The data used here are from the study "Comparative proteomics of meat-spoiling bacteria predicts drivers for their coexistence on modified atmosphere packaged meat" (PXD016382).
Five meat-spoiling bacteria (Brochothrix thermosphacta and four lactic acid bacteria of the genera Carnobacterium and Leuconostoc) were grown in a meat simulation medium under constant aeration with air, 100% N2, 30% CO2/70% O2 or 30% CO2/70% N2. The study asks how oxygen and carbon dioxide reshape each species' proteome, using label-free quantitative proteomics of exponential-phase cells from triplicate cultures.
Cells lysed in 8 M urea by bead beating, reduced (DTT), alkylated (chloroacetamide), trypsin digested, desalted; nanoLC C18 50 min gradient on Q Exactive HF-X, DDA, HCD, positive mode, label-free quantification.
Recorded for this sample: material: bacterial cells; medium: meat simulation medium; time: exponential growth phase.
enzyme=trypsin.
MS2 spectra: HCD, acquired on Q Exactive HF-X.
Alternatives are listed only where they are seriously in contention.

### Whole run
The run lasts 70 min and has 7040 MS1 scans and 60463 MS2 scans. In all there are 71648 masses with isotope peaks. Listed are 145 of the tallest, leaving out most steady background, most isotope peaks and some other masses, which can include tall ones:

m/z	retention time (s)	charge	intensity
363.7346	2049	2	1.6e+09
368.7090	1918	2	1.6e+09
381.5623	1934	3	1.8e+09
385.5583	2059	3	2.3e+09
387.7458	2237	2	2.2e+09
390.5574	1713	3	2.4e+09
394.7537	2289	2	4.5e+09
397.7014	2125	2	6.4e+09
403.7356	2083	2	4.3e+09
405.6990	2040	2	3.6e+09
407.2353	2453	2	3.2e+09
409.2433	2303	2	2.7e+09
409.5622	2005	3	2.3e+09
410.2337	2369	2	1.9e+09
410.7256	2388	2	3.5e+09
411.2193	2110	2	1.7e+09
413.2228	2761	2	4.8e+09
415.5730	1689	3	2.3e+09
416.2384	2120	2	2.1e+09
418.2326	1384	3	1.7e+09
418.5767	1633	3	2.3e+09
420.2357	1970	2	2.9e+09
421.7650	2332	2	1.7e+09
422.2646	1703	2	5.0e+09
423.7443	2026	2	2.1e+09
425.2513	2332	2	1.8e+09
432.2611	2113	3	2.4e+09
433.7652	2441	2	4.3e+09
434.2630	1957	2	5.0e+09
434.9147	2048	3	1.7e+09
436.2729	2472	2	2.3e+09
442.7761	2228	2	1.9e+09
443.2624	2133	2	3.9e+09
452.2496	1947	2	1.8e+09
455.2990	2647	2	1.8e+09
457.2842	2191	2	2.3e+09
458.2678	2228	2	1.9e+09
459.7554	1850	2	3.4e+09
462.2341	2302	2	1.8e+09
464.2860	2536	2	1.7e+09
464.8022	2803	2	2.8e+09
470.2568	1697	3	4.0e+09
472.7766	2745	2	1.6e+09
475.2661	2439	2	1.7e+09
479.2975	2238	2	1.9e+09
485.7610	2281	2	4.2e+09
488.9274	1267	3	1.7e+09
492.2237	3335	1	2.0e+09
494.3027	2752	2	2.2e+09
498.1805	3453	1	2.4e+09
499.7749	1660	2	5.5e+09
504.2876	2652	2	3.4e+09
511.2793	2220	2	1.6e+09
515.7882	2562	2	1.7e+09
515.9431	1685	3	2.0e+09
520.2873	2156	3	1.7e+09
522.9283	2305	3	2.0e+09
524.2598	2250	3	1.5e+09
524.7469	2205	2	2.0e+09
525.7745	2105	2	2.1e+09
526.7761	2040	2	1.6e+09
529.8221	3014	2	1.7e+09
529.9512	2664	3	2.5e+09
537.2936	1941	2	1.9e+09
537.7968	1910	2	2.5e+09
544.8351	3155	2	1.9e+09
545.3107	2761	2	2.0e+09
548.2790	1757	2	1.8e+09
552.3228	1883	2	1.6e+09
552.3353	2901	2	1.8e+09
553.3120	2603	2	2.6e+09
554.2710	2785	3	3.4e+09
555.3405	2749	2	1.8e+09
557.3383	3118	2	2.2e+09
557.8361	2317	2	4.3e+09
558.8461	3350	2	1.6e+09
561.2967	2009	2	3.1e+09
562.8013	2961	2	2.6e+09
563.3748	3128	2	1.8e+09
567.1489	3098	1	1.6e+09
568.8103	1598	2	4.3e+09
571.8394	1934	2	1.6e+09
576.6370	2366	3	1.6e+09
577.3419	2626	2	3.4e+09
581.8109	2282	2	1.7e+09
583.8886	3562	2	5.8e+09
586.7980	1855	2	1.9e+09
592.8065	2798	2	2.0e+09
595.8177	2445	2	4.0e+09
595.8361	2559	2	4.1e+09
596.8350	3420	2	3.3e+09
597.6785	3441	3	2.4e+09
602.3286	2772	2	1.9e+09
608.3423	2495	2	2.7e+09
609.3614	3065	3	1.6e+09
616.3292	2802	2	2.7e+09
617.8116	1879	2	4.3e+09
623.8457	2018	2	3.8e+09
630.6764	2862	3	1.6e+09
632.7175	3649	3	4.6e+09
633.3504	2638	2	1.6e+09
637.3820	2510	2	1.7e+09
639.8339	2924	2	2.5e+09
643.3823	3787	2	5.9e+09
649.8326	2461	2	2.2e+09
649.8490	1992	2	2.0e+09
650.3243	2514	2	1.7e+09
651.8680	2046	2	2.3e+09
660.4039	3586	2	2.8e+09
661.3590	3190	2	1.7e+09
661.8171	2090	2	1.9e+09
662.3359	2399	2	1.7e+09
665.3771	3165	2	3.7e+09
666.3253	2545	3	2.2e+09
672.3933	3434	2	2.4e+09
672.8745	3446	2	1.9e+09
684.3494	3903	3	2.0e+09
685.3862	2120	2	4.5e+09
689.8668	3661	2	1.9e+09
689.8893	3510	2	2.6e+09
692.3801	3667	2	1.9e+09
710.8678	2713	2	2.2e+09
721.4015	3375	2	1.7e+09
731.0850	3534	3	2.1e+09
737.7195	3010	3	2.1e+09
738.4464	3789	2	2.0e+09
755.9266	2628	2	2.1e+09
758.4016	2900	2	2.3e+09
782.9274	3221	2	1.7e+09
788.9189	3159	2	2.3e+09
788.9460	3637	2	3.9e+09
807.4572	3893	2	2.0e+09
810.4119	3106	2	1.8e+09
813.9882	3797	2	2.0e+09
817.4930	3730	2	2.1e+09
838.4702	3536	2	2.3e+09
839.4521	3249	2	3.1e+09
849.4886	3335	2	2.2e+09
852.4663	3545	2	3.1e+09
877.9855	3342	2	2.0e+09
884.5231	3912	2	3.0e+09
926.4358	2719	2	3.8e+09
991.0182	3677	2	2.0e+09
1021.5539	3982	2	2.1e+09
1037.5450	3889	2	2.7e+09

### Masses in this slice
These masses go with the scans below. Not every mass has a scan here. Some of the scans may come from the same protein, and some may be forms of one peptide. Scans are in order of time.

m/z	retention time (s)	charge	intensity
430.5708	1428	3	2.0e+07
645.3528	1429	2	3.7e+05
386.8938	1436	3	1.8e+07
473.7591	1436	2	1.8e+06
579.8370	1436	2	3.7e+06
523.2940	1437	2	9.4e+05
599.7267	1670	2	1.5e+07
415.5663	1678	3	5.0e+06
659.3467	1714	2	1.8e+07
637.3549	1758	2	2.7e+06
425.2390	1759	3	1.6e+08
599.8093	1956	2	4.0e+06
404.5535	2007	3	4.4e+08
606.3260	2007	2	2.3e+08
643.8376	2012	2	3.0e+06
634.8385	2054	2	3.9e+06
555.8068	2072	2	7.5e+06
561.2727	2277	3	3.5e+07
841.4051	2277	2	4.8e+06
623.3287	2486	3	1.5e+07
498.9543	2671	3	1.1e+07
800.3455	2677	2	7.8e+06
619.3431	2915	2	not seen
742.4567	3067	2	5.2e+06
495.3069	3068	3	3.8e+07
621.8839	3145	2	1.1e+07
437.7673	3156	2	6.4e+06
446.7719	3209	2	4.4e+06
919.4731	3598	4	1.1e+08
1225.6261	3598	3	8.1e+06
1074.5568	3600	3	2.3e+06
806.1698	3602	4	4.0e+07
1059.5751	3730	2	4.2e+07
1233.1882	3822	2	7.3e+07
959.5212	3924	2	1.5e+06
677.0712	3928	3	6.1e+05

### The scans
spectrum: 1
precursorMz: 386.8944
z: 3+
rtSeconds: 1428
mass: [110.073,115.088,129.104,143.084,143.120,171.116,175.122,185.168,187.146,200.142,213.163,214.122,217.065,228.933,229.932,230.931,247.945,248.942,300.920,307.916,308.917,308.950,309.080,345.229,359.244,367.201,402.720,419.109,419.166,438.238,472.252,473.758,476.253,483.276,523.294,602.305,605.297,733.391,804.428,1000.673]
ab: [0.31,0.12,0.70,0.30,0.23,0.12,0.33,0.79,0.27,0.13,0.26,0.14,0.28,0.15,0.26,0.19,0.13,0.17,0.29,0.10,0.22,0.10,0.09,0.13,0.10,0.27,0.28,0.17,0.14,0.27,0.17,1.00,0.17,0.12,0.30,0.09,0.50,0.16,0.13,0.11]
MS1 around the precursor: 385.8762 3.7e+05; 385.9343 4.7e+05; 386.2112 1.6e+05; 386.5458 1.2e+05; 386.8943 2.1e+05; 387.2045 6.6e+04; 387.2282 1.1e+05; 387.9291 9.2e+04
Proposed peptide: IVAAAKEEATR - firm
Source protein: ATP synthase subunit b (atpF, A0A2X0QP91)
Fragment matches: 115.088 -> int. AA-CO, 143.084 -> int. AA, 143.120 -> int. VA-CO, 171.116 -> int. VA, 175.122 -> y1, 185.168 -> a2, 200.142 -> int. AK, 213.163 -> b2, 214.122 -> int. AAA, 367.201 -> y6^2+, 402.720 -> y7^2+, 438.238 -> y8^2+, 473.758 -> y9^2+, 476.253 -> y4, 523.294 -> y10^2+, 605.297 -> y5, 733.391 -> y6, 804.428 -> y7

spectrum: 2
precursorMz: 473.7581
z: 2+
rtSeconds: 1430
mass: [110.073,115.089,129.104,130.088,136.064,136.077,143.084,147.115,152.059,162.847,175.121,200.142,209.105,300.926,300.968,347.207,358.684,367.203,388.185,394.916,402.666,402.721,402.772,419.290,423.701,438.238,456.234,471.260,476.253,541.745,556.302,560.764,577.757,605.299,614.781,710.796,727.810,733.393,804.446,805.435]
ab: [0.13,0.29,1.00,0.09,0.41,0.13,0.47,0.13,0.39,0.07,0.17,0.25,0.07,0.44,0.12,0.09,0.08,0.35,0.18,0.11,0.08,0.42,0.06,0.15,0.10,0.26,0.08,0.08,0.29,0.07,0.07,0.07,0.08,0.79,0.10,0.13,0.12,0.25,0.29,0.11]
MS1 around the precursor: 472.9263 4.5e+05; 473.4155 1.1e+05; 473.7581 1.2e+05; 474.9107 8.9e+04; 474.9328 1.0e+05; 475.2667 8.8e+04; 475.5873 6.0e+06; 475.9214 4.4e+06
Compared with scan 1, this peptide measures about 212.16 Da lighter. The two peak together, so the shorter may have broken off the longer in the ion source. Recurring here: scan 1's y1, y4, y5, y6, y6^2+, y7^2+ and y8^2+.
Proposed peptide: AAAKEEATR - firm
Source protein: ATP synthase subunit b (atpF, A0A2X0QP91)
Fragment matches: 115.089 -> a2, 143.084 -> b2, 175.121 -> y1, 347.207 -> y3, 358.684 -> y6-NH3^2+, 367.203 -> y6^2+, 402.721 -> y7^2+, 438.238 -> y8^2+, 471.260 -> b5, 476.253 -> y4, 605.299 -> y5, 733.393 -> y6

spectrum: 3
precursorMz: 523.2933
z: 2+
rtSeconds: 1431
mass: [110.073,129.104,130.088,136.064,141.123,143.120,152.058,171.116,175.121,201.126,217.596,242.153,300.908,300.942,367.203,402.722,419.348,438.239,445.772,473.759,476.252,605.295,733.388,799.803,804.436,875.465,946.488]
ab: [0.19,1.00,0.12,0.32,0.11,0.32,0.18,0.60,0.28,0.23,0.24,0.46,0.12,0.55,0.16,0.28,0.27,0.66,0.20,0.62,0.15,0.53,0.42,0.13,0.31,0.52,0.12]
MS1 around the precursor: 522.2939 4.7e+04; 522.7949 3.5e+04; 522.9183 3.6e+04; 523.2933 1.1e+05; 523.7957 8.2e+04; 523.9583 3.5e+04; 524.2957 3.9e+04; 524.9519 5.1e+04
Relative to scan 2, the neutral mass is about 99.07 Da heavier. The two peak together, so the shorter may have broken off the longer in the ion source. Recurring here: that scan's y1, y4, y5, y6, y6^2+, y7^2+ and y8^2+. Moved by the same mass: scan 2's b2 to 242.153 (b3 here).
Proposed peptide: VAAAKEEATR - firm
Source protein: ATP synthase subunit b (atpF, A0A2X0QP91)
Fragment matches: 143.120 -> a2, 171.116 -> b2, 175.121 -> y1, 242.153 -> b3, 367.203 -> y6^2+, 402.722 -> y7^2+, 438.239 -> y8^2+, 473.759 -> y9^2+, 476.252 -> y4, 605.295 -> y5, 733.388 -> y6, 804.436 -> y7, 875.465 -> y8, 946.488 -> y9

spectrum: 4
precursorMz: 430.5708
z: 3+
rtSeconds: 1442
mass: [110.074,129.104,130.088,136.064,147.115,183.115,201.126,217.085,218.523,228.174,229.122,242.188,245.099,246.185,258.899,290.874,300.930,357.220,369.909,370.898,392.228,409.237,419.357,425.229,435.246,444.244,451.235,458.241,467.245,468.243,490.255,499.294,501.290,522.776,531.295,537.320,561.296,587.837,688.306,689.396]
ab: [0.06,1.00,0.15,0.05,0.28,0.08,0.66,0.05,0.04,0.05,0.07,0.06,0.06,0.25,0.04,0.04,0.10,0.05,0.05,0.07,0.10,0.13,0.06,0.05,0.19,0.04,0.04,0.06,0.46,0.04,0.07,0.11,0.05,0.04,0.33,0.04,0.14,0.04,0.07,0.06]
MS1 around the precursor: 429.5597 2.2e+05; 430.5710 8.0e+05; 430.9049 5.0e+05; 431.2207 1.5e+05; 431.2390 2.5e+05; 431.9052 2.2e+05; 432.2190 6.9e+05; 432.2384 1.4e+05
Proposed peptide: DLKPM(ox)KADEVK - firm
Source protein: Butanediol dehydrogenase (bdhA, A0A1D2L4Z9)
Fragment matches: 129.104 -> y1-H2O, 130.088 -> y1-NH3, 147.115 -> y1, 201.126 -> a2, 228.174 -> y2-H2O, 229.122 -> b2, 242.188 -> int. LK, 245.099 -> int. PM(ox), 246.185 -> y2, 357.220 -> b3, 392.228 -> y10^3+, 409.237 -> parent-CH4SO^3+, 435.246 -> y8-CH4SO^2+, 458.241 -> b8^2+, 467.245 -> y8^2+, 490.255 -> y4, 499.294 -> y9-CH4SO^2+, 501.290 -> int. KPM(ox)K, 531.295 -> y9^2+, 561.296 -> y5, 587.837 -> y10^2+, 688.306 -> int. PM(ox)KADE, 689.396 -> y6

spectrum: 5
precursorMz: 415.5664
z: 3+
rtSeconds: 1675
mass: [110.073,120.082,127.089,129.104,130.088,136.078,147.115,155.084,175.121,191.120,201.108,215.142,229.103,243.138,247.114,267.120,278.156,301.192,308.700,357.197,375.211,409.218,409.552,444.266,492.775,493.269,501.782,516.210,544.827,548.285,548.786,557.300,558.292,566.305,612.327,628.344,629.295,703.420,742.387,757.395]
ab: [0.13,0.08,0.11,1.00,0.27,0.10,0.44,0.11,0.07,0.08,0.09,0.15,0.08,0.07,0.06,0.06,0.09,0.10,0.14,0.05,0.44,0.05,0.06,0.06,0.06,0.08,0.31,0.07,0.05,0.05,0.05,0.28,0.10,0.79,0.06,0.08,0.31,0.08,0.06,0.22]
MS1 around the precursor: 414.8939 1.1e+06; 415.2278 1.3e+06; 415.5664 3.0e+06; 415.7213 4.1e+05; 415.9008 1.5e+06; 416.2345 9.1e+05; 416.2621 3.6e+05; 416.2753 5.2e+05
Proposed peptide: IEDRDLKPMK - firm
Source protein: Butanediol dehydrogenase (bdhA, A0A1D2L4Z9)
Fragment matches: 129.104 -> y1-H2O, 130.088 -> y1-NH3, 147.115 -> y1, 201.108 -> int. PM-CO, 215.142 -> a2, 229.103 -> int. PM, 243.138 -> b2, 278.156 -> y2, 308.700 -> y5^2+, 375.211 -> y3, 444.266 -> y7^2+, 492.775 -> y8-H2O^2+, 493.269 -> y8-NH3^2+, 501.782 -> y8^2+, 516.210 -> int. EDRD, 557.300 -> y9-H2O^2+, 566.305 -> y9^2+, 629.295 -> b5, 742.387 -> b6

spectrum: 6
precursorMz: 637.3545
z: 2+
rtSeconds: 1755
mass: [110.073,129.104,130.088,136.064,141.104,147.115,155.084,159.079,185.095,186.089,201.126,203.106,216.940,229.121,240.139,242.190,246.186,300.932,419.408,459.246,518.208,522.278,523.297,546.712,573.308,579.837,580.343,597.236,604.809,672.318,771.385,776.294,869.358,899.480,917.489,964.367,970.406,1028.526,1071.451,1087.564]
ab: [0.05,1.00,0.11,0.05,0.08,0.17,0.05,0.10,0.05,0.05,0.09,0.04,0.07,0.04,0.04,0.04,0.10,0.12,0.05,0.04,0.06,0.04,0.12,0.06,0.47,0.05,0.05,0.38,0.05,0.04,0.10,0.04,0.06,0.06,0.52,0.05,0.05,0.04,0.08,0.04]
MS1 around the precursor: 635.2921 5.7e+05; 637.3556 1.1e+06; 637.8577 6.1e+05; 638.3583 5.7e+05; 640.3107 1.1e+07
Relative to scan 4, this peptide measures about 16.00 Da lighter. Shared peaks include that scan's b2, y1 and y2. Moved by the same mass, divided by the ion's charge: scan 4's y8^2+ to 459.246, y9^2+ to 523.297, y10^2+ to 579.837.
Proposed peptide: DLKPMKADEVK - firm
Source protein: Butanediol dehydrogenase (bdhA, A0A1D2L4Z9)
Fragment matches: 129.104 -> y1-H2O, 130.088 -> y1-NH3, 147.115 -> y1, 201.126 -> a2, 229.121 -> b2, 246.186 -> y2, 459.246 -> y8^2+, 523.297 -> y9^2+, 579.837 -> y10^2+, 580.343 -> y10^2+ 13C, 899.480 -> b8, 917.489 -> y8, 1028.526 -> b9

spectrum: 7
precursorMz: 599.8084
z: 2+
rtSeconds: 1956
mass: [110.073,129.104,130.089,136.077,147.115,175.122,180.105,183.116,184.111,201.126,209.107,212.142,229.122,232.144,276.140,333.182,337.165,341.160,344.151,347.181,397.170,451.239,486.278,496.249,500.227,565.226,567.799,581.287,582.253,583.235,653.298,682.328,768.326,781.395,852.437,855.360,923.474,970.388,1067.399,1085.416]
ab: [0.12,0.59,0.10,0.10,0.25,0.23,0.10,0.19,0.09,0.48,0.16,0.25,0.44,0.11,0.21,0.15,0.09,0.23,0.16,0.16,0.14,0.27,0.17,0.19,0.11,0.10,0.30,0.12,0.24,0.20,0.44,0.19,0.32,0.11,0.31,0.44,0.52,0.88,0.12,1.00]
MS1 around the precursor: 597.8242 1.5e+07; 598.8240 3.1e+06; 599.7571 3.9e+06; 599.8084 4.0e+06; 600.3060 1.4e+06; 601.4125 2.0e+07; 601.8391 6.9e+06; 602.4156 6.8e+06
Proposed peptide: M(ox)KAAVWYGEK - firm
Source protein: Butanediol dehydrogenase (bdhA, A0A1D2L4Z9)
Fragment matches: 129.104 -> y1-H2O, 130.089 -> y1-NH3, 136.077 -> imm Y, 147.115 -> y1, 212.142 -> b2-CH4SO, 276.140 -> b2, 333.182 -> y3, 347.181 -> b3, 496.249 -> y4, 682.328 -> y5, 781.395 -> y6, 852.437 -> y7, 923.474 -> y8

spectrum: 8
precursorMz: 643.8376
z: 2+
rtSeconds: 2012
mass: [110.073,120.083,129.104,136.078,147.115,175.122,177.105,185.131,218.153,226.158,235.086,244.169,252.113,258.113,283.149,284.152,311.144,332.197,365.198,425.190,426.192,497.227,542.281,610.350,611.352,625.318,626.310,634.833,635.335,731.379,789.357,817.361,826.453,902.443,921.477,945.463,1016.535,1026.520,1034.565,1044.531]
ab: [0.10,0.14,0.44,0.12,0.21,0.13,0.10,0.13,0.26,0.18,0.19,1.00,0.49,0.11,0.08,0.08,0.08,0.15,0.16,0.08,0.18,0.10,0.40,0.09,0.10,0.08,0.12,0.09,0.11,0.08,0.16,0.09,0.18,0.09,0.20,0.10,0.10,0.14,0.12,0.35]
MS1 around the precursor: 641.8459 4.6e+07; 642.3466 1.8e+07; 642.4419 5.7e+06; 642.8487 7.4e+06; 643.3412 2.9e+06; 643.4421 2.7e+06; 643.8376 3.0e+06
Proposed peptide: IAAEIDNAENAR - tentative; else NHIASIENYPK as its M+1 isotope - speculative
More than one sequence is compatible with the scan.
Source protein: ATP synthase subunit b (atpF, A0A2X0QP91), if the peptide is right
Fragment matches for the leading candidate: 175.122 -> y1, 185.131 -> b2, 789.357 -> y7, 902.443 -> y8

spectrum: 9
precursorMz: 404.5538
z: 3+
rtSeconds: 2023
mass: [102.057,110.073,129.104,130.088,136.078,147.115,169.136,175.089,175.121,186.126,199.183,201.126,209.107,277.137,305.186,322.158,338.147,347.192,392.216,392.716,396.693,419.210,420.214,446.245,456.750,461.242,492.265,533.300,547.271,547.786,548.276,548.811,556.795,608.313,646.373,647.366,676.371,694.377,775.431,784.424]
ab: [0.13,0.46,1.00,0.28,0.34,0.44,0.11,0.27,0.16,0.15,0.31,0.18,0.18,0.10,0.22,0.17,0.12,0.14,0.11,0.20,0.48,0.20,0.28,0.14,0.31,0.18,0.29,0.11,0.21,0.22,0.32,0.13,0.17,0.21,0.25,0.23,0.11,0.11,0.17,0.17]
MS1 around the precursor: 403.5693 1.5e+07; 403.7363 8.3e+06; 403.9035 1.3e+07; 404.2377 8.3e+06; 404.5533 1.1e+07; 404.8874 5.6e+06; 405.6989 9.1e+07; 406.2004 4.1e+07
Proposed peptide: VEAHELIDSAK - firm
Source protein: ATP synthase subunit b (atpF, A0A2X0QP91)
Fragment matches: 102.057 -> imm E, 110.073 -> imm H, 129.104 -> y1-H2O, 130.088 -> y1-NH3, 147.115 -> y1, 201.126 -> a2, 305.186 -> y3, 419.210 -> b4-H2O, 420.214 -> y4, 456.750 -> y8^2+, 492.265 -> y9^2+, 533.300 -> y5, 547.786 -> y10-H2O^2+, 548.276 -> y10-NH3^2+, 556.795 -> y10^2+, 775.431 -> y7

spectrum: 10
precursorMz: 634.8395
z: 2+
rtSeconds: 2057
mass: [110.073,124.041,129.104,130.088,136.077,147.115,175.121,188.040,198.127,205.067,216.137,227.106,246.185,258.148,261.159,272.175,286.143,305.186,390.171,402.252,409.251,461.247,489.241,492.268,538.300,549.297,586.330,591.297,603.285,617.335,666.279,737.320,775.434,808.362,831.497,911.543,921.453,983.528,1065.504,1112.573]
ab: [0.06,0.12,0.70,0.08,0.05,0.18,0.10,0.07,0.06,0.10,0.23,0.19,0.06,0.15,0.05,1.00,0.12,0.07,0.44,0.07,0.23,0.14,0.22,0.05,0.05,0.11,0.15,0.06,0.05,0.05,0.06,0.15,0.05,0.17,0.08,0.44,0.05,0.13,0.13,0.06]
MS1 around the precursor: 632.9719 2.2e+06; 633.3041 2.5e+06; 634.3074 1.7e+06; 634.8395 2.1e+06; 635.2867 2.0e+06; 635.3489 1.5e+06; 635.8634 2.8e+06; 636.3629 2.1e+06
Relative to scan 9, this peptide measures about 57.02 Da heavier. The peaks in common include scan 9's y1, y3, y7 and y9^2+.
Proposed peptide: (cam)-VEAHELIDSAK - fair
Source protein: ATP synthase subunit b (atpF, A0A2X0QP91), if the peptide is right
Fragment matches: 110.073 -> imm H, 129.104 -> a1, 130.088 -> y1-NH3, 147.115 -> y1, 258.148 -> a2, 286.143 -> b2, 305.186 -> y3, 492.268 -> y9^2+, 775.434 -> y7, 983.528 -> y9, 1112.573 -> y10

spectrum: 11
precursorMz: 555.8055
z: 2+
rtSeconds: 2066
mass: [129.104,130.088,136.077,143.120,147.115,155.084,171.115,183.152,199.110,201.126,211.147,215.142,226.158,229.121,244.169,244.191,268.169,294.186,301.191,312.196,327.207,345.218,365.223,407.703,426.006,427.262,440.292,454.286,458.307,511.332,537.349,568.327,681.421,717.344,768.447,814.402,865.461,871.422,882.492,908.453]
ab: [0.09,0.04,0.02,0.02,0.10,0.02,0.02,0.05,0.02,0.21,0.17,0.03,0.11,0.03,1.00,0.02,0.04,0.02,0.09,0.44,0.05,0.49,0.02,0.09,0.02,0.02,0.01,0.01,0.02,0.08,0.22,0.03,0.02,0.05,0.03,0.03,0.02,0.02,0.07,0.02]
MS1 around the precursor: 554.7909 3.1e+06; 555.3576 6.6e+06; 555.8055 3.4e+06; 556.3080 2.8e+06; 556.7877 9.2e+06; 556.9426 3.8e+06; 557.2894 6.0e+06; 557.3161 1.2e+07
Proposed peptide: DINSLNGHLK - good
Source protein: Small ribosomal subunit protein uS15 (rpsO, A0A1D2JQP6)
Fragment matches: 129.104 -> y1-H2O, 130.088 -> y1-NH3, 147.115 -> y1, 201.126 -> a2, 229.121 -> b2, 454.286 -> y4, 568.327 -> y5, 768.447 -> y7, 865.461 -> y8-NH3, 882.492 -> y8

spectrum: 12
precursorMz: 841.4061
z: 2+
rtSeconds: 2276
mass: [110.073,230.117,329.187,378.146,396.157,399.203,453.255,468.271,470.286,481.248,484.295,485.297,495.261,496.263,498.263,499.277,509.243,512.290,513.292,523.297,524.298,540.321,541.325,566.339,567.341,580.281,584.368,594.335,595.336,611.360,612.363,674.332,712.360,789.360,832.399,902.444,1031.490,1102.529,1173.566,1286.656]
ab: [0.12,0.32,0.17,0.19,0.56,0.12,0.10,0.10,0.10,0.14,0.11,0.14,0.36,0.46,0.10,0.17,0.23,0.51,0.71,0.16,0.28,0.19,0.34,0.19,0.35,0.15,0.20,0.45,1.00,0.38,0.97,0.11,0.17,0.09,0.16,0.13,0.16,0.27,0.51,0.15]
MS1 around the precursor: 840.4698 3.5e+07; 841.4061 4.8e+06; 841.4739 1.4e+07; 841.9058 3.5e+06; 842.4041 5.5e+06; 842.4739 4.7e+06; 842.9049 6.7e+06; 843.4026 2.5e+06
Proposed peptide: EEHIAAEIDNAENAR - firm
Source protein: ATP synthase subunit b (atpF, A0A2X0QP91)
Fragment matches: 110.073 -> imm H, 378.146 -> b3-H2O, 396.157 -> b3, 481.248 -> a4, 509.243 -> b4, 580.281 -> b5, 674.332 -> y6, 712.360 -> y13^2+, 789.360 -> y7, 832.399 -> parent-H2O^2+, 902.444 -> y8, 1031.490 -> y9, 1102.529 -> y10, 1173.566 -> y11, 1286.656 -> y12

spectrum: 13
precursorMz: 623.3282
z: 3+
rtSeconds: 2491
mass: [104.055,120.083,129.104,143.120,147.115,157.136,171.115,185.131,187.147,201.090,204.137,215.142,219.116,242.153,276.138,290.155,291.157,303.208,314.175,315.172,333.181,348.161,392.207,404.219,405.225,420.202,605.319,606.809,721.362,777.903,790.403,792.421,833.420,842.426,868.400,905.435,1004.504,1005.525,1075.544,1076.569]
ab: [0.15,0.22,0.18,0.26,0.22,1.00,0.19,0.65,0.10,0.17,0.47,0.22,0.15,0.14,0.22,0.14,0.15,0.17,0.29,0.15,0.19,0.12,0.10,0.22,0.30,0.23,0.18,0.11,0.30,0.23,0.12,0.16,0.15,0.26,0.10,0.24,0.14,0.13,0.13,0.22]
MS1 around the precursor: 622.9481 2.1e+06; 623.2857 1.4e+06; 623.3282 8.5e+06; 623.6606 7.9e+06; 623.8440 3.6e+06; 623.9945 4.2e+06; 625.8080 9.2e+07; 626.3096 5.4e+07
Proposed peptide: ALELGATHAVN(deam)SGEVDGVK - firm
Source protein: Butanediol dehydrogenase (bdhA, A0A1D2L4Z9)
Fragment matches: 129.104 -> y1-H2O, 143.120 -> int. LG-CO, 147.115 -> y1, 157.136 -> a2, 171.115 -> int. LG, 185.131 -> b2, 242.153 -> int. LGA, 303.208 -> y3, 314.175 -> b3, 606.809 -> y12^2+, 721.362 -> y15^2+, 777.903 -> y16^2+, 790.403 -> y8, 833.420 -> y17-H2O^2+, 842.426 -> y17^2+, 905.435 -> y9, 1004.504 -> y10, 1075.544 -> y11

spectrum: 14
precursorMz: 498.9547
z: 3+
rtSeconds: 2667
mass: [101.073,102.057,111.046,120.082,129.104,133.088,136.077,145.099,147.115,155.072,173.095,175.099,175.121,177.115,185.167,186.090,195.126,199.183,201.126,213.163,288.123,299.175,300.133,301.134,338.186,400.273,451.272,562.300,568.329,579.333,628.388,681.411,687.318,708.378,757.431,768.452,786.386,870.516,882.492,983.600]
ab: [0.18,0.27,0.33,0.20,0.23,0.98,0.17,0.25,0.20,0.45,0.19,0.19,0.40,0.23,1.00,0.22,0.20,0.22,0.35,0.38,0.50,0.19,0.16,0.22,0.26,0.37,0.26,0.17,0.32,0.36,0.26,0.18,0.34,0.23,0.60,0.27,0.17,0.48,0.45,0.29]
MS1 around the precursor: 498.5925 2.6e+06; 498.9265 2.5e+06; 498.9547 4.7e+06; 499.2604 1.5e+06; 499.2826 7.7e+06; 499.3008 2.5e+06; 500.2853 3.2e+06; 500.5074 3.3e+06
Relative to scan 11, this peptide measures about 384.25 Da heavier. The peaks in common include scan 11's y1, y5, y7 and y8.
Proposed peptide: VLTADINSLNGHLK - good
Source protein: Small ribosomal subunit protein uS15 (rpsO, A0A1D2JQP6)
Fragment matches: 129.104 -> y1-H2O, 147.115 -> y1, 185.167 -> a2, 213.163 -> b2, 568.329 -> y5, 681.411 -> y6, 768.452 -> y7, 882.492 -> y8

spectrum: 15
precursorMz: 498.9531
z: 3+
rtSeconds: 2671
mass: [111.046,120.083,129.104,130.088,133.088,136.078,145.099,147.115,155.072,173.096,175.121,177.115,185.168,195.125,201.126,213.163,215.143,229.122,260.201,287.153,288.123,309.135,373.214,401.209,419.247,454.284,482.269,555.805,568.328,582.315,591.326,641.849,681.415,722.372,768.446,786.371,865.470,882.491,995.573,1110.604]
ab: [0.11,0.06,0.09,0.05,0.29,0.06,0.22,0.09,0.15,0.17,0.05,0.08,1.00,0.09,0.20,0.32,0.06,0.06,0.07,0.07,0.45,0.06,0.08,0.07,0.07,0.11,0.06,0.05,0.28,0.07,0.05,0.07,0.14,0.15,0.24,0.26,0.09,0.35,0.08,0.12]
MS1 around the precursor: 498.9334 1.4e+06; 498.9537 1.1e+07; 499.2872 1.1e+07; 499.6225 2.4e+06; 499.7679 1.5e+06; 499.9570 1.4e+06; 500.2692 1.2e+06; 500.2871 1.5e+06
The same precursor as scan 14 and at about the same time. The peaks in common include that scan's b2, y1, y5, y6, y7 and y8.
Proposed peptide: VLTADINSLNGHLK - firm
Source protein: Small ribosomal subunit protein uS15 (rpsO, A0A1D2JQP6)
Fragment matches: 129.104 -> y1-H2O, 130.088 -> y1-NH3, 145.099 -> int. TA-CO, 147.115 -> y1, 173.096 -> int. TA, 185.168 -> a2, 201.126 -> int. SL, 213.163 -> b2, 215.143 -> int. LT, 229.122 -> int. DI, 260.201 -> y2, 288.123 -> int. TAD, 309.135 -> int. NGH, 401.209 -> int. LTAD, 454.284 -> y4, 482.269 -> b5-H2O, 555.805 -> y10^2+, 568.328 -> y5, 582.315 -> y11-H2O^2+, 591.326 -> y11^2+, 641.849 -> y12^2+, 681.415 -> y6, 768.446 -> y7, 865.470 -> y8-NH3, 882.491 -> y8, 995.573 -> y9, 1110.604 -> y10

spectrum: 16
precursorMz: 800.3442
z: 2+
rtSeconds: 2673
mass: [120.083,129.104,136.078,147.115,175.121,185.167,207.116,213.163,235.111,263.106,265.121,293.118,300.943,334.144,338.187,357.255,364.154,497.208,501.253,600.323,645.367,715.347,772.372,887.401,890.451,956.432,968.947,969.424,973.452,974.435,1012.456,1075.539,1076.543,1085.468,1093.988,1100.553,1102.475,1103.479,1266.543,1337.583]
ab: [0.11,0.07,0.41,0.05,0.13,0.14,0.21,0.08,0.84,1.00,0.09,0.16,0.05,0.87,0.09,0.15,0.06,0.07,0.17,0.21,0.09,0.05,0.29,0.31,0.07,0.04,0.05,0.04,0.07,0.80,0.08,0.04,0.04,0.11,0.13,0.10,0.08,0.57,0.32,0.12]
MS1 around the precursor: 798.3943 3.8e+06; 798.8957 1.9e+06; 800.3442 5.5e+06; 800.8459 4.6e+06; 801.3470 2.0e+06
Proposed peptide: no reliable match

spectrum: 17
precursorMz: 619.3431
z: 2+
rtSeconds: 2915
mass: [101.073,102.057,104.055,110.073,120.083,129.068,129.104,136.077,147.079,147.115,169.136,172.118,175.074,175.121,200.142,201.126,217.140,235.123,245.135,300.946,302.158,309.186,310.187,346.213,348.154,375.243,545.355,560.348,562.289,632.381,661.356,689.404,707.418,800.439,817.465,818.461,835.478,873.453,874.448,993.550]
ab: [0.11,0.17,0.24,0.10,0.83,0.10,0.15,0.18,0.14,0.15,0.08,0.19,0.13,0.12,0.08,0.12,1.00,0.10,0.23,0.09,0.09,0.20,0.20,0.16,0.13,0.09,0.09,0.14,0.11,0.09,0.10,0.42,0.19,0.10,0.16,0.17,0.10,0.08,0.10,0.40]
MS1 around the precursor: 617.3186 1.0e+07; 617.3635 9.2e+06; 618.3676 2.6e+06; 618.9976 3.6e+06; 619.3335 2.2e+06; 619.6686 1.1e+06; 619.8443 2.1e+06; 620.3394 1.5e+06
Proposed peptide: MLGTQFTIGAAK - firm
Source protein: ATP synthase subunit b (atpF, A0A2X0QP91)
Fragment matches: 101.073 -> imm Q, 104.055 -> imm M, 120.083 -> imm F, 129.068 -> int. GA, 129.104 -> y1-H2O, 147.115 -> y1, 200.142 -> y2-H2O, 201.126 -> y2-NH3, 217.140 -> a2, 245.135 -> b2, 302.158 -> b3, 346.213 -> y4, 560.348 -> y6, 689.404 -> y7-H2O, 707.418 -> y7, 817.465 -> y8-H2O, 818.461 -> y8-H2O 13C, 835.478 -> y8, 993.550 -> y10

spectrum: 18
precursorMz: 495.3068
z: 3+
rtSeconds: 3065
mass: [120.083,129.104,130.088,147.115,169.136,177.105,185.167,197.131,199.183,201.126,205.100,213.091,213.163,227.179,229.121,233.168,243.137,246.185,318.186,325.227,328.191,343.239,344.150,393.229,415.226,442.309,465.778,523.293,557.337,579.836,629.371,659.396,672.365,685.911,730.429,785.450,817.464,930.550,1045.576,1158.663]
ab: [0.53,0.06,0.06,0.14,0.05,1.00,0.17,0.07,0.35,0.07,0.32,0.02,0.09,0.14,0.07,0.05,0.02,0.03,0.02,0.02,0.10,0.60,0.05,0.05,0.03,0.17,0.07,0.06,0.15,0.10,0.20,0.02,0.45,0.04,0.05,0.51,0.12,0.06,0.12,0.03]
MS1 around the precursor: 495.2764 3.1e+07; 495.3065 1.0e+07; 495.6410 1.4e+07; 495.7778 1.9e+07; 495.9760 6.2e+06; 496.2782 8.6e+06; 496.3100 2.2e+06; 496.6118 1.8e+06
Proposed peptide: IIVLDLSANRLEK - firm
Source protein: Butanediol dehydrogenase (bdhA, A0A1D2L4Z9)
Fragment matches: 129.104 -> y1-H2O, 130.088 -> y1-NH3, 147.115 -> y1, 199.183 -> a2, 227.179 -> b2, 328.191 -> int. VLD, 465.778 -> y8^2+, 523.293 -> y9^2+, 579.836 -> y10^2+, 629.371 -> y11^2+, 659.396 -> y5, 685.911 -> y12^2+, 730.429 -> y6, 817.464 -> y7, 930.550 -> y8, 1045.576 -> y9, 1158.663 -> y10
Further peaks fit a co-eluting peptide: GFLDDVPVK (2+), giving 205.100 -> b2, 246.185 -> y2, 318.186 -> b3, 343.239 -> y3, 442.309 -> y4, 557.337 -> y5, 672.365 -> y6, 785.450 -> y7

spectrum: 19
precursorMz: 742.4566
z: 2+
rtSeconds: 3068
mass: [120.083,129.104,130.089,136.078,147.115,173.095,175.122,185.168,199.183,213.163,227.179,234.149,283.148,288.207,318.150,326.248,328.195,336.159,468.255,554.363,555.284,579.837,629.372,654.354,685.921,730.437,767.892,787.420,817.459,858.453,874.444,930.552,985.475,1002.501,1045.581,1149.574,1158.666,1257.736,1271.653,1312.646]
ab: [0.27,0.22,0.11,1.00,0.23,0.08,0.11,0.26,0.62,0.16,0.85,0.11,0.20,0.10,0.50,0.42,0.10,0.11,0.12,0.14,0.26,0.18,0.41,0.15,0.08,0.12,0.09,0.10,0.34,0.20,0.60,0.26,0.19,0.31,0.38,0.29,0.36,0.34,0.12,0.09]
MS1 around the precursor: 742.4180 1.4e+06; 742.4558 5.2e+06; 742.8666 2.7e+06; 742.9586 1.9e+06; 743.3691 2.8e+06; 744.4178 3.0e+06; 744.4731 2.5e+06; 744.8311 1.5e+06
Same neutral mass as scan 18, in a different charge state and at about the same time. The peaks in common include that scan's y1, y6, y7, y8, y9, y10, y10^2+ and y11^2+.
Proposed peptide: IIVLDLSANRLEK - firm
Source protein: Butanediol dehydrogenase (bdhA, A0A1D2L4Z9)
Fragment matches: 129.104 -> y1-H2O, 130.089 -> y1-NH3, 147.115 -> y1, 185.168 -> int. IV-CO, 199.183 -> a2, 213.163 -> int. IV, 227.179 -> b2, 326.248 -> b3, 328.195 -> int. VLD, 554.363 -> b5, 579.837 -> y10^2+, 629.372 -> y11^2+, 730.437 -> y6, 817.459 -> y7, 930.552 -> y8, 1045.581 -> y9, 1158.666 -> y10, 1257.736 -> y11

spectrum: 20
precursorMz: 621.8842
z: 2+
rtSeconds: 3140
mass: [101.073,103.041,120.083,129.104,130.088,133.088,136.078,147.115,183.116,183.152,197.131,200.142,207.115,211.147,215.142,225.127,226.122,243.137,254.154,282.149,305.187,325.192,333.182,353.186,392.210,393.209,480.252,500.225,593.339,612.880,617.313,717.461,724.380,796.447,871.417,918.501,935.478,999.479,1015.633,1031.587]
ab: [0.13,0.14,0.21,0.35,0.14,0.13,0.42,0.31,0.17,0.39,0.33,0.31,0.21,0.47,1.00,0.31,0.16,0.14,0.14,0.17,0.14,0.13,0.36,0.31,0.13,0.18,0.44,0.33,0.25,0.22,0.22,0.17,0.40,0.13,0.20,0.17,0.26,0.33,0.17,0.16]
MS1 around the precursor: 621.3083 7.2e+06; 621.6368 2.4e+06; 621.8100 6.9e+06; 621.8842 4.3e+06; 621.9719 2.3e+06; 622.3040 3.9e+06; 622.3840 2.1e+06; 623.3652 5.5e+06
Proposed peptide: QVANLSVLIASK - speculative
Source protein: ATP synthase subunit b (atpF, A0A2X0QP91), if the peptide is right
Fragment matches: 101.073 -> a1, 130.088 -> y1-NH3, 147.115 -> y1, 200.142 -> a2, 282.149 -> b3-NH3, 305.187 -> y3, 612.880 -> parent-H2O^2+, 717.461 -> y7, 1015.633 -> y10

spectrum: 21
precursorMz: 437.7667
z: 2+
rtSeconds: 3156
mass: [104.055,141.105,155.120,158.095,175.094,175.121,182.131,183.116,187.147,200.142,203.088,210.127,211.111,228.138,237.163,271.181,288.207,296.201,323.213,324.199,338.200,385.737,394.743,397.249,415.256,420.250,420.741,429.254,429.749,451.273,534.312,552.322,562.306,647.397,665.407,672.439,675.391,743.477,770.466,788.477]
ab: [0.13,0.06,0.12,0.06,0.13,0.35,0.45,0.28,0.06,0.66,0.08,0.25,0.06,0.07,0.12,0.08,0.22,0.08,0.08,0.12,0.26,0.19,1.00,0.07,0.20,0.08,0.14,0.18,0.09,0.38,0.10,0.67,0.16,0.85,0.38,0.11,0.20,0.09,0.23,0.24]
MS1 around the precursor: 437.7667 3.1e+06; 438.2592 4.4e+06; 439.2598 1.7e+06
Proposed peptide: no confident match

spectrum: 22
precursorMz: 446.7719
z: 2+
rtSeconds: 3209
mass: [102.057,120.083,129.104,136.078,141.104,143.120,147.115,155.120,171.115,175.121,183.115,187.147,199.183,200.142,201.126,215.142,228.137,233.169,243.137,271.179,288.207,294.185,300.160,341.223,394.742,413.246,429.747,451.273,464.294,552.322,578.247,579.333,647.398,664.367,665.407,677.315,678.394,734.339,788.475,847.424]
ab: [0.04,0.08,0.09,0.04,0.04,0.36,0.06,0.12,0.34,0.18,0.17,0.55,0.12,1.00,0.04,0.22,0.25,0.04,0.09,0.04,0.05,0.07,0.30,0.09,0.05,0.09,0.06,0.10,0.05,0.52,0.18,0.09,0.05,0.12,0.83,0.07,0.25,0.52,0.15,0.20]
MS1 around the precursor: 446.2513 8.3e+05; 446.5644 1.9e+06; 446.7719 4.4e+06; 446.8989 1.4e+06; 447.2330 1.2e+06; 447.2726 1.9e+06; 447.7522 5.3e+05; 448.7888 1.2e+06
Proposed peptide: NLLTYLR - firm
Source protein: Small ribosomal subunit protein uS15 (rpsO, A0A1D2JQP6)
Fragment matches: 136.078 -> imm Y, 175.121 -> y1, 187.147 -> int. LT-CO, 200.142 -> a2, 215.142 -> int. LT, 228.137 -> b2, 271.179 -> y2-NH3, 288.207 -> y2, 341.223 -> b3, 451.273 -> y3, 552.322 -> y4, 647.398 -> y5-H2O, 665.407 -> y5

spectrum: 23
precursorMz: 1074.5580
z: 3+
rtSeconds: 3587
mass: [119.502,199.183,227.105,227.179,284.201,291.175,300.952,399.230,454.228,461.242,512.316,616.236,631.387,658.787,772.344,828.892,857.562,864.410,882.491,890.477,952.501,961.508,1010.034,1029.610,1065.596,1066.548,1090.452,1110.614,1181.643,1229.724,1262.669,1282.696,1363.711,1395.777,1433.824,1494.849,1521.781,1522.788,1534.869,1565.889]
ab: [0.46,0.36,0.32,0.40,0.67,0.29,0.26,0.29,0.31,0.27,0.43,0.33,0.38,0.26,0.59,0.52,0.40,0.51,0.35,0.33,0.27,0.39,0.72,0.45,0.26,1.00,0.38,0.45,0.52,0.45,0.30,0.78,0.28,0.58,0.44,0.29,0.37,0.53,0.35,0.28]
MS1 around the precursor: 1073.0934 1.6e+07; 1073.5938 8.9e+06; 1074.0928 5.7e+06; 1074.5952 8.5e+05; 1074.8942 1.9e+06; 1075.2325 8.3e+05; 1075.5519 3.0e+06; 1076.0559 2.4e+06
Proposed peptide: AYATHEGDTGSPEVQIAVLTADINSLNGHLK - good
Source protein: Small ribosomal subunit protein uS15 (rpsO, A0A1D2JQP6)
Fragment matches: 284.201 -> int. IAV, 658.787 -> b13^2+, 772.344 -> b15^2+, 828.892 -> b16^2+, 864.410 -> b17^2+, 882.491 -> y8, 1090.452 -> b11, 1110.614 -> y10, 1181.643 -> y11, 1282.696 -> y12, 1395.777 -> y13, 1494.849 -> y14, 1565.889 -> y15

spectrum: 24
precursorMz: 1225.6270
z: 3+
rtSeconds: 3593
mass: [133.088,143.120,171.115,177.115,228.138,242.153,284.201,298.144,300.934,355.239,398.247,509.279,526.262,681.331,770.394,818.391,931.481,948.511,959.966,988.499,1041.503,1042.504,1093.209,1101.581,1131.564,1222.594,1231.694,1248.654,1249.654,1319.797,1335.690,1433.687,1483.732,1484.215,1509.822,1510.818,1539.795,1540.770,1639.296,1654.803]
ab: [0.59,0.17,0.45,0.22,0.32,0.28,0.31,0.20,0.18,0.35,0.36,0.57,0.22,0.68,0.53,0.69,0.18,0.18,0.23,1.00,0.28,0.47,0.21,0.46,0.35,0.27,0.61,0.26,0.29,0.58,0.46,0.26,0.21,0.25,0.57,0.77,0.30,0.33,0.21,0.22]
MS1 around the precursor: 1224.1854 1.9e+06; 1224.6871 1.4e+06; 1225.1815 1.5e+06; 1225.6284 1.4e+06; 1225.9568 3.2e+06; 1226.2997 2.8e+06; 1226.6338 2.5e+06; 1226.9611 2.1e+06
Proposed peptide: VAINPTLTHGNLPEALDTYDGFSFIGLHGDGGFTK - good
Source protein: Butanediol dehydrogenase (bdhA, A0A1D2L4Z9)
Fragment matches: 143.120 -> a2, 171.115 -> b2, 228.138 -> int. IN, 284.201 -> b3, 298.144 -> int. PEA, 398.247 -> b4, 509.279 -> y5, 526.262 -> int. PEALD, 681.331 -> y7, 770.394 -> y15^2+, 818.391 -> y8, 931.481 -> y9, 959.966 -> y18^2+, 988.499 -> y10, 1101.581 -> y11, 1222.594 -> y23^2+, 1231.694 -> b12, 1248.654 -> y12, 1249.654 -> y12 13C, 1335.690 -> y13, 1483.732 -> y28^2+, 1510.818 -> b15-H2O, 1654.803 -> y16

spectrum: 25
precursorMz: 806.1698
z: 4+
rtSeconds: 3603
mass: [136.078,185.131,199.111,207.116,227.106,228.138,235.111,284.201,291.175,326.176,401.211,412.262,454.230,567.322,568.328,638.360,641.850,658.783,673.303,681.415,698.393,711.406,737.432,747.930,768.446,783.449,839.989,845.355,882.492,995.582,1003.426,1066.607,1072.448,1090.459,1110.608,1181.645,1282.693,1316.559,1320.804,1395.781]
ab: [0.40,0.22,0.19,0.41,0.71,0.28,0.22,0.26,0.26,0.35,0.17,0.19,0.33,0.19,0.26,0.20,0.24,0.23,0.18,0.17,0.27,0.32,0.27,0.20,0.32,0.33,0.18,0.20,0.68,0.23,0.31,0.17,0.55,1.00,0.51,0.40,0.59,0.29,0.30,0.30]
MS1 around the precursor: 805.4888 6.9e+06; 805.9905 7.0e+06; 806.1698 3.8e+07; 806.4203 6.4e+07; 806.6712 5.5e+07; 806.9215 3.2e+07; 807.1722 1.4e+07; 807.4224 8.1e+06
The same neutral mass as scan 23, at another charge and at about the same time. Shared peaks include scan 23's b11, b13^2+, y8, y10, y11, y12 and y13.
Proposed peptide: AYATHEGDTGSPEVQIAVLTADINSLNGHLK - firm
Source protein: Small ribosomal subunit protein uS15 (rpsO, A0A1D2JQP6)
Fragment matches: 136.078 -> imm Y, 185.131 -> int. IA, 199.111 -> int. PE-CO, 207.116 -> a2, 227.106 -> int. PE, 228.138 -> int. VQ, 235.111 -> b2, 284.201 -> int. IAV, 326.176 -> int. PEV, 401.211 -> int. LTAD, 412.262 -> int. VQIA, 567.322 -> int. PEVQI, 568.328 -> y5, 638.360 -> int. PEVQIA, 641.850 -> y12^2+, 658.783 -> b13^2+, 673.303 -> b6, 681.415 -> y6, 698.393 -> y13^2+, 711.406 -> y20^3+, 747.930 -> y14^2+, 768.446 -> y7, 783.449 -> y15^2+, 839.989 -> y16^2+, 845.355 -> b8, 882.492 -> y8, 995.582 -> y9, 1003.426 -> b10, 1066.607 -> y20^2+, 1072.448 -> b11-H2O, 1090.459 -> b11, 1110.608 -> y10, 1181.645 -> y11, 1282.693 -> y12, 1316.559 -> b13, 1395.781 -> y13

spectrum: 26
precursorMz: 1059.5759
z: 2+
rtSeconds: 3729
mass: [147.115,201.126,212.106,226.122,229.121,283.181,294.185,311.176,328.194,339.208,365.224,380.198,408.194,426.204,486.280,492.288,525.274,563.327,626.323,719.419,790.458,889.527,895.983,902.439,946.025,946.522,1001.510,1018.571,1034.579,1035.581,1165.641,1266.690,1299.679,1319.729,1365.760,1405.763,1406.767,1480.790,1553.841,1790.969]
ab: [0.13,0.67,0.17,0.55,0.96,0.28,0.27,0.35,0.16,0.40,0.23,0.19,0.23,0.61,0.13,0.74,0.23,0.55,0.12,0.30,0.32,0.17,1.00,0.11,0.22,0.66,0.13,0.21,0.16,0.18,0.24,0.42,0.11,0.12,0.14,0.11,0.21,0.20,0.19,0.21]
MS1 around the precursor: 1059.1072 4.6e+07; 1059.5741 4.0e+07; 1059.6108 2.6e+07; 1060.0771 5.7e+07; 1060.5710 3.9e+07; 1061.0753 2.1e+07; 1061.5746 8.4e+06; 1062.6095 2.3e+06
Proposed peptide: DIVPGGVDVTFEVAGVAPTFK - firm
Source protein: Butanediol dehydrogenase (bdhA, A0A1D2L4Z9)
Fragment matches: 147.115 -> y1, 201.126 -> a2, 212.106 -> int. PGG, 229.121 -> b2, 294.185 -> y2, 311.176 -> int. VPGG, 328.194 -> b3, 426.204 -> int. PGGVD, 492.288 -> y4, 525.274 -> int. PGGVDV, 563.327 -> y5, 719.419 -> y7, 790.458 -> y8, 889.527 -> y9, 895.983 -> y18^2+, 1018.571 -> y10, 1165.641 -> y11, 1266.690 -> y12, 1365.760 -> y13, 1480.790 -> y14, 1790.969 -> y18

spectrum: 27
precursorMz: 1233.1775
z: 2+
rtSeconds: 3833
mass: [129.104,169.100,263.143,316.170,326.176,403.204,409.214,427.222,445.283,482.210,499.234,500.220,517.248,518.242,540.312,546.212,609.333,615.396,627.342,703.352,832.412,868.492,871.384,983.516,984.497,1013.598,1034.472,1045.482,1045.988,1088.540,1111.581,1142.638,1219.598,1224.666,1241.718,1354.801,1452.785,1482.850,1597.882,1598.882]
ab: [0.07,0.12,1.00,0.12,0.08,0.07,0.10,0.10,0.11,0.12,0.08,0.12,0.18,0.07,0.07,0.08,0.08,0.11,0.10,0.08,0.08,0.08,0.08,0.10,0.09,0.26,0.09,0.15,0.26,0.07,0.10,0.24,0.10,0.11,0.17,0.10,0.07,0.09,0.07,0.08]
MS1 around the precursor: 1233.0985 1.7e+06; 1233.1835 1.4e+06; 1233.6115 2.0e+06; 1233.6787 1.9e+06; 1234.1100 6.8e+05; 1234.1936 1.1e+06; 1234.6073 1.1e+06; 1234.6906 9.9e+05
Proposed peptide: LPESLSLQDGALVEPMAVAVQAVK - good
Source protein: Butanediol dehydrogenase (bdhA, A0A1D2L4Z9)
Fragment matches: 129.104 -> y1-H2O, 326.176 -> int. VEP, 409.214 -> b4-H2O, 427.222 -> b4, 445.283 -> y4, 540.312 -> b5, 609.333 -> b6-H2O, 615.396 -> y6, 627.342 -> b6, 868.492 -> b8, 983.516 -> b9, 1013.598 -> y10, 1111.581 -> b11, 1142.638 -> y11, 1224.666 -> b12, 1241.718 -> y12, 1354.801 -> y13, 1452.785 -> b14, 1482.850 -> y15, 1597.882 -> y16, 1598.882 -> y16 13C

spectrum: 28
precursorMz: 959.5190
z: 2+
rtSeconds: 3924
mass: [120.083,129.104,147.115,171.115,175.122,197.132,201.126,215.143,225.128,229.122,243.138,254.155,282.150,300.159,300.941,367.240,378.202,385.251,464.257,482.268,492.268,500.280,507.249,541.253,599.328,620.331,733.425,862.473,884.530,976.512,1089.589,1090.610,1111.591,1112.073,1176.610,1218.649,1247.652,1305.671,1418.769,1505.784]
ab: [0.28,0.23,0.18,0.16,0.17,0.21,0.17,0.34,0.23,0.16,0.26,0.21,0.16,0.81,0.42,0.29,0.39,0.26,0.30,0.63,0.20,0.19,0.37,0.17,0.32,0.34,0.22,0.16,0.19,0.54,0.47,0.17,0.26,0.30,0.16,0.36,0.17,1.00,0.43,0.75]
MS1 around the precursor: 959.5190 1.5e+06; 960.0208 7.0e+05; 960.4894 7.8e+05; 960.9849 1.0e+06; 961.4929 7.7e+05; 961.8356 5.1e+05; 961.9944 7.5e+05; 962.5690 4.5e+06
Proposed peptide: ELGLSLSEINELLESGSK - firm
Source protein: HTH merR-type domain-containing protein (CNY62_12250, A0A1D2LW98)
Fragment matches: 129.104 -> y1-H2O, 147.115 -> y1, 171.115 -> int. LG, 201.126 -> int. LS, 215.143 -> a2, 225.128 -> b2-H2O, 243.138 -> b2, 282.150 -> b3-H2O, 300.159 -> b3, 378.202 -> y4, 482.268 -> b5-H2O, 500.280 -> b5, 507.249 -> y5, 620.331 -> y6, 733.425 -> y7, 862.473 -> y8, 976.512 -> y9, 1089.589 -> y10, 1218.649 -> y11, 1305.671 -> y12, 1418.769 -> y13, 1505.784 -> y14

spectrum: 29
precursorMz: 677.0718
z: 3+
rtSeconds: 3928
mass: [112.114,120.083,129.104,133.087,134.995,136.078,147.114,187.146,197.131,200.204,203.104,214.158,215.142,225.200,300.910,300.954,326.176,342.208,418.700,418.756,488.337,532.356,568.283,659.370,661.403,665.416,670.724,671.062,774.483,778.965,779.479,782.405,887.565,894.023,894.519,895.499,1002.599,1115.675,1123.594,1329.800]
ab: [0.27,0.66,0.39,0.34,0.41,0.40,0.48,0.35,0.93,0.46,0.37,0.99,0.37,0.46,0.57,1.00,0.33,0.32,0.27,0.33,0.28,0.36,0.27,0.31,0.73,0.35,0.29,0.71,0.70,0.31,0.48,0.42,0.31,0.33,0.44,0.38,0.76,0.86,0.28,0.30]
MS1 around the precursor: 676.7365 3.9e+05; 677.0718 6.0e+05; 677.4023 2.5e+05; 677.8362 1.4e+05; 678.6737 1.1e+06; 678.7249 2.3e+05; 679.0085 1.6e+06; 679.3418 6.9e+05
Proposed peptide: QITENLTILDLLESGLKK as its M+1 isotope - firm
Source protein: HTH merR-type domain-containing protein (CNY62_12250, A0A1D2LW98)
Fragment matches: 129.104 -> y1-H2O, 147.114 -> y1, 187.146 -> int. IT-CO, 197.131 -> int. IT-H2O, 214.158 -> a2, 215.142 -> int. IT, 326.176 -> b3-NH3, 342.208 -> int. ILD, 532.356 -> y5, 568.283 -> b5-H2O, 661.403 -> y6, 665.416 -> y12^2+, 670.724 -> parent-H2O^3+, 671.062 -> parent-NH3^3+, 774.483 -> y7, 778.965 -> y14^2+, 782.405 -> b7-H2O, 887.565 -> y8, 894.023 -> y16^2+, 894.519 -> y16^2+ 13C, 895.499 -> b8-H2O, 1002.599 -> y9, 1115.675 -> y10, 1123.594 -> b10-H2O, 1329.800 -> y12

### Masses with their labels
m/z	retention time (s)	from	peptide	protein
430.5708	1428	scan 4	DLKPM(ox)KADEVK	bdhA
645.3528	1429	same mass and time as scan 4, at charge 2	DLKPM(ox)KADEVK	bdhA
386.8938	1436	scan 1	IVAAAKEEATR	atpF
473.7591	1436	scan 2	AAAKEEATR	atpF
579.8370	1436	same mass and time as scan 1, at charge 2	IVAAAKEEATR	atpF
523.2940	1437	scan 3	VAAAKEEATR	atpF
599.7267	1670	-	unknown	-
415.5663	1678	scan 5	IEDRDLKPMK	bdhA
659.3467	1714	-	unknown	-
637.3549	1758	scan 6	DLKPMKADEVK	bdhA
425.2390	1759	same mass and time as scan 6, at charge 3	DLKPMKADEVK	bdhA
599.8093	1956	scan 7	M(ox)KAAVWYGEK	bdhA
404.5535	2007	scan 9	VEAHELIDSAK	atpF
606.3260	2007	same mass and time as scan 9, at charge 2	VEAHELIDSAK	atpF
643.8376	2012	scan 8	IAAEIDNAENAR (only a guess)	atpF, if the peptide is right
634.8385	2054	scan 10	(cam)-VEAHELIDSAK (uncertain)	atpF, if the peptide is right
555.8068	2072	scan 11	DINSLNGHLK	rpsO
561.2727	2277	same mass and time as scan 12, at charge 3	EEHIAAEIDNAENAR	atpF
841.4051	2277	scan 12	EEHIAAEIDNAENAR	atpF
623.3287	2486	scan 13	ALELGATHAVN(deam)SGEVDGVK	bdhA
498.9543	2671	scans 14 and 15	VLTADINSLNGHLK	rpsO
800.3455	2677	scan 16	unknown	-
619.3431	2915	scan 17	MLGTQFTIGAAK	atpF
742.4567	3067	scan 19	IIVLDLSANRLEK	bdhA
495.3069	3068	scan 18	IIVLDLSANRLEK	bdhA
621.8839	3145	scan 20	QVANLSVLIASK (only a guess)	atpF, if the peptide is right
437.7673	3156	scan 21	unknown	-
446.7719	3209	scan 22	NLLTYLR	rpsO
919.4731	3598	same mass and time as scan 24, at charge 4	VAINPTLTHGNLPEALDTYDGFSFIGLHGDGGFTK	bdhA
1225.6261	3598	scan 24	VAINPTLTHGNLPEALDTYDGFSFIGLHGDGGFTK	bdhA
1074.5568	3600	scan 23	AYATHEGDTGSPEVQIAVLTADINSLNGHLK	rpsO
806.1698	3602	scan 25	AYATHEGDTGSPEVQIAVLTADINSLNGHLK	rpsO
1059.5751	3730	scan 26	DIVPGGVDVTFEVAGVAPTFK	bdhA
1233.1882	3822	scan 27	LPESLSLQDGALVEPMAVAVQAVK	bdhA
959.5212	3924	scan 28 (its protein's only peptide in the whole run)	ELGLSLSEINELLESGSK	HTH merR-type domain-containing protein (A0A1D2LW98) (rests on one peptide)
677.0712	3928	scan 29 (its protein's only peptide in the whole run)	QITENLTILDLLESGLKK as its M+1 isotope	HTH merR-type domain-containing protein (A0A1D2LW98) (rests on one peptide)

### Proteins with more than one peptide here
- Scans 1, 2, 3, 9, 12 and 17: 6 peptides of ATP synthase subunit b (atpF, A0A2X0QP91). These scans cover residues 1-12, 49-63, 82-92 and 102-112 of its 172 residues. Scans 8, 10 and 20 may belong here too.
- Scans 4, 5, 6, 7, 13, 18, 19, 24, 26 and 27: 8 peptides of Butanediol dehydrogenase (bdhA, A0A1D2L4Z9). These scans cover residues 1-10, 14-28, 92-126, 138-161, 195-226 and 230-250 of its 349 residues.
- Scans 11, 14, 15, 22, 23 and 25: 4 peptides of Small ribosomal subunit protein uS15 (rpsO, A0A1D2JQP6). These scans cover residues 14-44 and 65-71 of its 89 residues.
- Scans 28 and 29: 2 peptides of HTH merR-type domain-containing protein (CNY62_12250, A0A1D2LW98). These scans cover residues 60-77 and 135-152 of its 240 residues.